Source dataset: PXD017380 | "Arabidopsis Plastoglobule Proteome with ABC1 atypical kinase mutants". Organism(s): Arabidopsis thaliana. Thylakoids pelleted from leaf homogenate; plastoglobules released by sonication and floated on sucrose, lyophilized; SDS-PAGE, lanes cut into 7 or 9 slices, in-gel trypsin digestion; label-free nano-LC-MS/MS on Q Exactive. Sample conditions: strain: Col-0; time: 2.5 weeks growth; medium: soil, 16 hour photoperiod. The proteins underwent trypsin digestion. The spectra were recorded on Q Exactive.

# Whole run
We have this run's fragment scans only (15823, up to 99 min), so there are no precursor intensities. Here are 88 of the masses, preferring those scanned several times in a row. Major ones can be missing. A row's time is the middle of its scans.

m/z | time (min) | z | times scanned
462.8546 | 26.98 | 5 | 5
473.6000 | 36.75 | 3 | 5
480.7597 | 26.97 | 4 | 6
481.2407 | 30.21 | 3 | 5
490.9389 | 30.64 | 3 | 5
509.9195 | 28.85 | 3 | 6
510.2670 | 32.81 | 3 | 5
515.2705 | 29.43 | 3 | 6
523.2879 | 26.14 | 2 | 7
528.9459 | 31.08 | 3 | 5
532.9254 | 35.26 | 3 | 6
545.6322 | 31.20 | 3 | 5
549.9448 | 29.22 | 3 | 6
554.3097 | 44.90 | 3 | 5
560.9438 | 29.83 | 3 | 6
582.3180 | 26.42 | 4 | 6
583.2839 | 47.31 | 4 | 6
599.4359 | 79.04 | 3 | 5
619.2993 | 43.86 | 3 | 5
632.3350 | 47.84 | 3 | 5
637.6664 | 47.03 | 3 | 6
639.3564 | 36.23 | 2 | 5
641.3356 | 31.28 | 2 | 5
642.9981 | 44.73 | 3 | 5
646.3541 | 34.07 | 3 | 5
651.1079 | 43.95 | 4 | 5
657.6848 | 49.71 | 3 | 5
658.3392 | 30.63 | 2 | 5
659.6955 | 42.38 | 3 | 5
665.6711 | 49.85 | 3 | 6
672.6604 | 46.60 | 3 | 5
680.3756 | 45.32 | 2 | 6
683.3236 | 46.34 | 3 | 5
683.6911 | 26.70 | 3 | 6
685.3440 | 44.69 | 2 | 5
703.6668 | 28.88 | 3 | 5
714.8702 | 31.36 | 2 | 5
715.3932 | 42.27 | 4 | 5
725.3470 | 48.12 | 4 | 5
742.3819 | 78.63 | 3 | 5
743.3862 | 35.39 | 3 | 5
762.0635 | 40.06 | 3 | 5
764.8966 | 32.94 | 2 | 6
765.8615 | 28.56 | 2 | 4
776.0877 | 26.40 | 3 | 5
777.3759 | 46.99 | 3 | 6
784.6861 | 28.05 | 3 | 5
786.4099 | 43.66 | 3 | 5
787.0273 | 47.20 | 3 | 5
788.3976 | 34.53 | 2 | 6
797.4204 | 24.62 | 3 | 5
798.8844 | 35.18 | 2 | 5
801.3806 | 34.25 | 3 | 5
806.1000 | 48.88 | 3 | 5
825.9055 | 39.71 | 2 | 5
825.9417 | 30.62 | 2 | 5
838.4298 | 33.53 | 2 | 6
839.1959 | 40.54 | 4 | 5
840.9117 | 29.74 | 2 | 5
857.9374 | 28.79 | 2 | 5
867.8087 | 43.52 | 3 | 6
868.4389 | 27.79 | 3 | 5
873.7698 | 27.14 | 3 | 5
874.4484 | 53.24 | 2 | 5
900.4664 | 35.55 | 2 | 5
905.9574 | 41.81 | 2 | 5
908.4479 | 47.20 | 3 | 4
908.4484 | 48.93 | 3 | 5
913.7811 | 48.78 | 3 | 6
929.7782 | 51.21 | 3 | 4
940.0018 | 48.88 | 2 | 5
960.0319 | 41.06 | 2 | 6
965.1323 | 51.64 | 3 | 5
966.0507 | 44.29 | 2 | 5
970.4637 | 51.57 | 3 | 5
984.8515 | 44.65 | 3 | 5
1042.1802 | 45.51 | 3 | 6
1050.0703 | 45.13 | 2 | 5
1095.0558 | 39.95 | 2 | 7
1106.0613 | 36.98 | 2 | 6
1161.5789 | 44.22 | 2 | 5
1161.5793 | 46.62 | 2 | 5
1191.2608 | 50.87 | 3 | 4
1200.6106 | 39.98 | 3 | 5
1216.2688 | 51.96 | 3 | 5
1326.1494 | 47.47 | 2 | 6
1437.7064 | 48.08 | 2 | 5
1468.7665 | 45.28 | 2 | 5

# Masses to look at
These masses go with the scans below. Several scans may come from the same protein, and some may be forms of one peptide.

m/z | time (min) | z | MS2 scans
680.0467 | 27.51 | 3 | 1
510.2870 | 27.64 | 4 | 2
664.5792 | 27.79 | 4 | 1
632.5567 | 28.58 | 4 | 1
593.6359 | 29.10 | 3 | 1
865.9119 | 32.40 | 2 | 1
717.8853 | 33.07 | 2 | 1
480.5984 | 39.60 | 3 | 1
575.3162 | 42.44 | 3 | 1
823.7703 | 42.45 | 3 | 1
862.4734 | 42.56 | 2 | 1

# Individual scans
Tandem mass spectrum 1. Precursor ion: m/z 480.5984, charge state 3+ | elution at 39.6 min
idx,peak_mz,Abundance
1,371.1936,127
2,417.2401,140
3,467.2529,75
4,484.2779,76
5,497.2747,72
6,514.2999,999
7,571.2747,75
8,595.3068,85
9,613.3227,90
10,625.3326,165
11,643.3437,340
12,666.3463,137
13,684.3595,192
Candidates, best first:
* QELLEAIEPLER (confidence 0.99)
Peak assignments: {"b3": 371.1936, "b4-NH3": 467.2529, "b4": 484.2779, "y4-NH3": 497.2747, "y4": 514.2999, "b5-H2O": 595.3068, "b5": 613.3227, "y5-H2O": 625.3326, "y5": 643.3437, "b6-H2O": 666.3463, "b6": 684.3595}

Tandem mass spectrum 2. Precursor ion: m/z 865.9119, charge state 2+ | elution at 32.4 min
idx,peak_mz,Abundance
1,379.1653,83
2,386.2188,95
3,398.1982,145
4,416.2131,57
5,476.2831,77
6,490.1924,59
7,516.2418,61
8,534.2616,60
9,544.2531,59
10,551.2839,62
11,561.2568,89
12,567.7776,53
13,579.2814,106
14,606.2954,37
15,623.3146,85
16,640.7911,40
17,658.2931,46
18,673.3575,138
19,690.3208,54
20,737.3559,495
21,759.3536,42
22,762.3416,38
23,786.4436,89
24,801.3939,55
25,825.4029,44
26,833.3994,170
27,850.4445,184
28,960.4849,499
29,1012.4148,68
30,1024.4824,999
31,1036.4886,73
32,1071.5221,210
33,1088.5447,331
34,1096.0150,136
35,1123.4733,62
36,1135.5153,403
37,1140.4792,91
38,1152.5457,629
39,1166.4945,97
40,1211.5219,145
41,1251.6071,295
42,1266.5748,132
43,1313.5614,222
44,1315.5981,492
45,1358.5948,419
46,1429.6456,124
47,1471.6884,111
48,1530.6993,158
Candidates, best first:
* SLTNYQC(pam)INM(ox)DTLK (confidence 0.90)
Peak assignments: {"int. TNY": 379.1653, "b4-H2O": 398.1982, "b4": 416.2131, "a5": 551.2839, "b5-H2O": 561.2568, "y9-H2O^2": 567.7776, "b5": 579.2814, "y5": 623.3146, "y10^2": 658.2931, "y6-CH4SO": 673.3575, "b6-NH3": 690.3208, "y6": 737.3559, "y7-CH4SO": 786.4436, "y7-NH3": 833.3994, "y7": 850.4445, "y8-CH4SO": 960.4849, "y8": 1024.4824, "y9-CH4SO": 1088.5447, "y9-NH3": 1135.5153, "y9": 1152.5457, "y10-CH4SO": 1251.6071, "y10": 1315.5981, "y11": 1429.6456, "y12": 1530.6993}

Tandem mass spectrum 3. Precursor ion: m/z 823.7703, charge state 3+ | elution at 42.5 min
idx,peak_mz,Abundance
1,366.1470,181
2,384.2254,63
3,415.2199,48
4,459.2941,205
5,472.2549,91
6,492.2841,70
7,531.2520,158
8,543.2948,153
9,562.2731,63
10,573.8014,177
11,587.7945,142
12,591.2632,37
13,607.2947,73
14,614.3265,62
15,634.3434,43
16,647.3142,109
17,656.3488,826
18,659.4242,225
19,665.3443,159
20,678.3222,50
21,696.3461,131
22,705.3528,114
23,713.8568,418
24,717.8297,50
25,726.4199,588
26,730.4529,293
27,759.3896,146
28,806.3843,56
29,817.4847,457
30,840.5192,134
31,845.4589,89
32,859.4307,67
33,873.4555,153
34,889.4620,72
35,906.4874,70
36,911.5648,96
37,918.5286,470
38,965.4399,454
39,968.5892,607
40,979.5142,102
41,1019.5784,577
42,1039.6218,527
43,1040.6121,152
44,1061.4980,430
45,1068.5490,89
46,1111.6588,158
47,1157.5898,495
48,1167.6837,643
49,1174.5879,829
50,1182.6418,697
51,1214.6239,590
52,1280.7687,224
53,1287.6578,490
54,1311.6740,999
Candidates, best first:
* SDLVNGKW(diox)ELIYTTSASILQAK (confidence 0.35)
Peak assignments: {"int. LVNG": 384.2254, "b4": 415.2199, "y4": 459.2941, "b9^2": 531.2520, "b10^2": 587.7945, "y7": 730.4529, "y8": 817.4847, "y9": 918.5286, "y10": 1019.5784, "b9": 1061.4980, "b10": 1174.5879, "y11": 1182.6418, "b11": 1287.6578}

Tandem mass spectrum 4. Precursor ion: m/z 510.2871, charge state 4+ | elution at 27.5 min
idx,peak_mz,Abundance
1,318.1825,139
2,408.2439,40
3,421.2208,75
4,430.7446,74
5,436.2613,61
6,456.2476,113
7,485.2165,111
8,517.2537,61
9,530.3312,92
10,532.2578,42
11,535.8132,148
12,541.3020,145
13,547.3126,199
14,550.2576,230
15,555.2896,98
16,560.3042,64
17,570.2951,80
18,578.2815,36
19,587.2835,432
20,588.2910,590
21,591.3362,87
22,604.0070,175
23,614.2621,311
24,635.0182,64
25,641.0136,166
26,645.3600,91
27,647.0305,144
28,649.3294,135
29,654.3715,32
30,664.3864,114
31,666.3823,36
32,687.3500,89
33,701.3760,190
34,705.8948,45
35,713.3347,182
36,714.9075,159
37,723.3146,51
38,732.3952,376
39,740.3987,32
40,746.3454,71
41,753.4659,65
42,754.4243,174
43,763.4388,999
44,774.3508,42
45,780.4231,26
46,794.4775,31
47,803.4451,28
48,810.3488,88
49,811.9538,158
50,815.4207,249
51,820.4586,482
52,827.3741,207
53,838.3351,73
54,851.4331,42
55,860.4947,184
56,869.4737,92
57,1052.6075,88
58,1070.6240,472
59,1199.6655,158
Candidates, best first:
* VEAVNPTKEPLKSDLVNGK (confidence 0.99)
Peak assignments: {"y3": 318.1825, "y8^2": 430.7446, "b12^3": 436.2613, "int. PTKE": 456.2476, "y5": 530.3312, "y10^2": 535.8132, "b15^3": 541.3020, "y15^3": 547.3126, "y11-H2O^2": 591.3362, "y17^3": 604.0070, "y6": 645.3600, "y18^3": 647.0305, "y12^2": 664.3864, "int. PTKEPL": 666.3823, "y13-H2O^2": 705.8948, "y13^2": 714.9075, "y7": 732.3952, "y14-H2O^2": 754.4243, "y14^2": 763.4388, "y15-NH3^2": 811.9538, "y15^2": 820.4586, "y8": 860.4947, "y10-H2O": 1052.6075, "y10": 1070.6240, "y11": 1199.6655}
Another precursor seems to contribute: AGHPPGAINVEM(ox)YR, charge 3, m/z 509.92; its peaks: y3 485.2165, b6 517.2537, b7 588.2910, y4 614.2621, b8 701.3760, y5 713.3347, b9 815.4207, y6 827.3741

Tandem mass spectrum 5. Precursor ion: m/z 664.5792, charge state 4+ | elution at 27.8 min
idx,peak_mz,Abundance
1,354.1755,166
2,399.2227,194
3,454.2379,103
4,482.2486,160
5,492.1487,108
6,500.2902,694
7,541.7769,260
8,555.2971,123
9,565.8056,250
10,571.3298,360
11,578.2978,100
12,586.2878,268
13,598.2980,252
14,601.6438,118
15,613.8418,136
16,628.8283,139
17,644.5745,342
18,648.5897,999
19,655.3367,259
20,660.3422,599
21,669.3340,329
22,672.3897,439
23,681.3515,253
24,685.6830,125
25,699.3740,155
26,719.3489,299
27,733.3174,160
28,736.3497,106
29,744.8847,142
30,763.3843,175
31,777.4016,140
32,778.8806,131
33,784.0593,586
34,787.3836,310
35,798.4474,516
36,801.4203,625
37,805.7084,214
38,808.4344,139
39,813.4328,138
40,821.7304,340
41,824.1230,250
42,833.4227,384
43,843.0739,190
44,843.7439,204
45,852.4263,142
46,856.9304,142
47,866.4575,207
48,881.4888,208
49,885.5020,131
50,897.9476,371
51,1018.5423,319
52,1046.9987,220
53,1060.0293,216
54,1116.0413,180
Candidates, best first:
* KLNDDM(ox)KELDQNIHM(ox)VQAPGAQK (confidence 0.99)
Peak assignments: {"b4-NH3": 454.2379, "y5": 500.2902, "y10^2": 541.7769, "y6": 571.3298, "b5": 586.2878, "y12^2": 655.3367, "y7": 699.3740, "b18^3": 719.3489, "b6": 733.3174, "b13-NH3^2": 778.8806, "b13^2": 787.3836, "y8": 798.4474, "y15^2": 833.4227, "y22^3": 843.0739, "y9-CH4SO": 881.4888, "y16^2": 897.9476, "y10-CH4SO": 1018.5423}

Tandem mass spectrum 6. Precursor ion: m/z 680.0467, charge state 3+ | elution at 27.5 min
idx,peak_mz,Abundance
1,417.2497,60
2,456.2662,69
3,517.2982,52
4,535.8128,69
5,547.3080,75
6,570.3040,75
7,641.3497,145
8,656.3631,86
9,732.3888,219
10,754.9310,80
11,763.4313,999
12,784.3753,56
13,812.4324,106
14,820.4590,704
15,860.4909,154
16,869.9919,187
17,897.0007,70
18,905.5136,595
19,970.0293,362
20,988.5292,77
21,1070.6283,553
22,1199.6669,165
Same neutral mass as scan 4, in a different charge state and at about the same time. The peaks in common include that scan's y7, y8, y10, y10^2, y11, y14^2 and y15^2.
Candidates, best first:
* VEAVNPTKEPLKSDLVNGK (confidence 0.99)
Peak assignments: {"y4": 417.2497, "y10^2": 535.8128, "y7": 732.3888, "y14-NH3^2": 754.9310, "y14^2": 763.4313, "y15^2": 820.4590, "y8": 860.4909, "y16^2": 869.9919, "y17-NH3^2": 897.0007, "y17^2": 905.5136, "y18^2": 970.0293, "y10": 1070.6283, "y11": 1199.6669}

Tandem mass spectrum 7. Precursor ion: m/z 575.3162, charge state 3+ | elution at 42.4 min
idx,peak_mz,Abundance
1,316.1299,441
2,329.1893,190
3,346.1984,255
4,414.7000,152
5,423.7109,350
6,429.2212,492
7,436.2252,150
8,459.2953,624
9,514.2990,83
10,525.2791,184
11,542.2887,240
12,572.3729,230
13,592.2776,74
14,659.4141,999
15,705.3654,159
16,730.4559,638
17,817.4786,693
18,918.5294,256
Candidates, best first:
* WELIYTTSASILQAK (confidence 0.99)
Peak assignments: {"b2": 316.1299, "y3-NH3": 329.1893, "b3": 429.2212, "y4": 459.2953, "b4": 542.2887, "y5": 572.3729, "y6": 659.4141, "b5": 705.3654, "y7": 730.4559, "y8": 817.4786, "y9": 918.5294}

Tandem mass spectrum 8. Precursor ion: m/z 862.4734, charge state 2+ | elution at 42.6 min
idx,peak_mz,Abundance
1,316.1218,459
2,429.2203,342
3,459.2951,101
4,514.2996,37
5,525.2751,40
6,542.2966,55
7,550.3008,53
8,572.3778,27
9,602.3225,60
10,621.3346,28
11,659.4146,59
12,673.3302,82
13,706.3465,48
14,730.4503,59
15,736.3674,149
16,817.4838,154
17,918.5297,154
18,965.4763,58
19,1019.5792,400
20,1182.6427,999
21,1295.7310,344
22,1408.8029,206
Same neutral mass as scan 7, at another charge and at about the same time. The peaks in common include that scan's b3, b4, y4, y5, y6, y7, y8 and y9.
Candidates, best first:
* WELIYTTSASILQAK (confidence 0.99)
Peak assignments: {"b3": 429.2203, "y4": 459.2951, "b4": 542.2966, "y5": 572.3778, "y6": 659.4146, "y7": 730.4503, "y8": 817.4838, "y9": 918.5297, "y10": 1019.5792, "y11": 1182.6427, "y12": 1295.7310, "y13": 1408.8029}

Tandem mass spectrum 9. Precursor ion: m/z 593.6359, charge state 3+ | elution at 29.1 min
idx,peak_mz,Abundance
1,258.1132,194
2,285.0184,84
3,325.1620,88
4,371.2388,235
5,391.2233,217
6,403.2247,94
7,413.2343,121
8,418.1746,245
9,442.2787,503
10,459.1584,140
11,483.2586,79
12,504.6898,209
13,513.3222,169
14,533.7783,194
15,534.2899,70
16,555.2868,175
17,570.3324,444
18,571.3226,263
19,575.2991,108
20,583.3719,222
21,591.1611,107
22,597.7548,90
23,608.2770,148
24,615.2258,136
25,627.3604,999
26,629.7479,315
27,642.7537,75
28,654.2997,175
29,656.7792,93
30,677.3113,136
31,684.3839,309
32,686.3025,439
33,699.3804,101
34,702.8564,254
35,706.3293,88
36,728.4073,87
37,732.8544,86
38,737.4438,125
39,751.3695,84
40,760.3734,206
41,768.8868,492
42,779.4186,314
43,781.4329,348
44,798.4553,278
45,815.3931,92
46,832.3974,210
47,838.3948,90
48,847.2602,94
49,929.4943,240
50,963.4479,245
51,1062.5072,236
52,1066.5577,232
Relative to scan 5, the neutral mass is about 876.40 Da lighter. The peaks in common include that scan's y6, y7 and y8.
Candidates, best first:
* ELDQNIHMVQAPGAQK (confidence 0.90)
Peak assignments: {"y5-NH3": 483.2586, "y10^2": 533.7783, "y6": 571.3226, "y7": 699.3804, "y13-NH3^2": 702.8564, "y14-NH3^2": 760.3734, "y14^2": 768.8868, "y8-NH3": 781.4329, "y8": 798.4553, "b7-H2O": 832.3974, "y9": 929.4943, "b8-H2O": 963.4479, "b9-H2O": 1062.5072, "y10": 1066.5577}

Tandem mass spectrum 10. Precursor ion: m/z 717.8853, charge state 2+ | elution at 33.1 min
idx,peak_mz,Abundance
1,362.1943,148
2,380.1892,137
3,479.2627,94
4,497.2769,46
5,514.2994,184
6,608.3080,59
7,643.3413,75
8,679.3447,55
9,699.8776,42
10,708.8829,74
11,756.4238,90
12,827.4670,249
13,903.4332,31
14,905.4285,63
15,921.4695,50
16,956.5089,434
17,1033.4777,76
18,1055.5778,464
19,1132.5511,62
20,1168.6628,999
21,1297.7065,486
Candidates, best first:
* HELVEAIEPLER (confidence 0.99)
Peak assignments: {"b4": 479.2627, "y4-NH3": 497.2769, "y4": 514.2994, "b5": 608.3080, "y5": 643.3413, "b6": 679.3447, "precursor-H2O^2": 708.8829, "y6": 756.4238, "y7": 827.4670, "b8": 921.4695, "y8": 956.5089, "y9": 1055.5778, "y10": 1168.6628, "y11": 1297.7065}

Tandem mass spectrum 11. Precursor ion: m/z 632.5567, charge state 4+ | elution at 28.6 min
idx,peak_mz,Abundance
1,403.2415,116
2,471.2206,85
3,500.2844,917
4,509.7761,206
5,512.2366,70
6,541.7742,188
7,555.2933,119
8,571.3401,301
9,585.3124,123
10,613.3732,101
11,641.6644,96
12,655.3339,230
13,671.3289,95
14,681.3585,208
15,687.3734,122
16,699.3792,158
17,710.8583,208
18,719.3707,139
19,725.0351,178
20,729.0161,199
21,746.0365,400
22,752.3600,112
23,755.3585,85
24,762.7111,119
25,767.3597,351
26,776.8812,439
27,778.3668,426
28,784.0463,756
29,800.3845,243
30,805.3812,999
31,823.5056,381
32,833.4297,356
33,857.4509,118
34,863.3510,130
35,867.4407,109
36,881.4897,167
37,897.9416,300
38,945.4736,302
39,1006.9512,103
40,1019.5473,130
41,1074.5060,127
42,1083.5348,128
Against scan 5, the neutral mass is about 128.09 Da lighter. Recurring here: that scan's y5, y7, y10^2, y12^2, y15^2 and y16^2.
Candidates, best first:
* LNDDM(ox)KELDQNIHM(ox)VQAPGAQK (confidence 0.99)
Peak assignments: {"int. LDQN": 471.2206, "y5": 500.2844, "y10-CH4SO^2": 509.7761, "y10^2": 541.7742, "y17^3": 641.6644, "y12^2": 655.3339, "y13-CH4SO^2": 687.3734, "y7": 699.3792, "y13-NH3^2": 710.8583, "y13^2": 719.3707, "y19^3": 729.0161, "y20^3": 767.3597, "y14^2": 776.8812, "y21^3": 805.3812, "y15^2": 833.4297, "y9-CH4SO": 881.4897, "y16^2": 897.9416, "y9": 945.4736}

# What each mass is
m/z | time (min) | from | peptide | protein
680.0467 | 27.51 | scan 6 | VEAVNPTKEPLKSDLVNGK | hypothetical protein (A0A7G2ES44)
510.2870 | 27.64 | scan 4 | VEAVNPTKEPLKSDLVNGK | hypothetical protein (A0A7G2ES44)
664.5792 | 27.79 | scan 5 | KLNDDM(ox)KELDQNIHM(ox)VQAPGAQK | RPL24C
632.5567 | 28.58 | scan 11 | LNDDM(ox)KELDQNIHM(ox)VQAPGAQK | RPL24C
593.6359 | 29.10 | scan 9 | ELDQNIHMVQAPGAQK | RPL24C
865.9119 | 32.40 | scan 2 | SLTNYQC(pam)INM(ox)DTLK | hypothetical protein (A0A7G2ES44)
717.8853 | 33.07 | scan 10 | HELVEAIEPLER | hypothetical protein (A0A7G2ES44)
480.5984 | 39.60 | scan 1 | QELLEAIEPLER | hypothetical protein (A0A7G2ES44)
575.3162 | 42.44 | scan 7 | WELIYTTSASILQAK | hypothetical protein (A0A7G2ES44)
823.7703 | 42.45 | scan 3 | SDLVNGKW(diox)ELIYTTSASILQAK (only a guess) | hypothetical protein (A0A7G2ES44), if the peptide is right
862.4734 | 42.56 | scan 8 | WELIYTTSASILQAK | hypothetical protein (A0A7G2ES44)

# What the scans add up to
- Scans 1, 2, 4, 6, 7, 8 and 10: 5 peptides of hypothetical protein (AT9943_LOCUS12074, A0A7G2ES44). These scans cover residues 76-87, 106-139, 352-363 and 422-435 of its 1317 residues. Scan 3 may belong here too.
- Scans 5, 9 and 11: 3 peptides of Probable ribosome biogenesis protein RLP24 (RPL24C, O22165). These scans cover residues 119-141 of its 159 residues.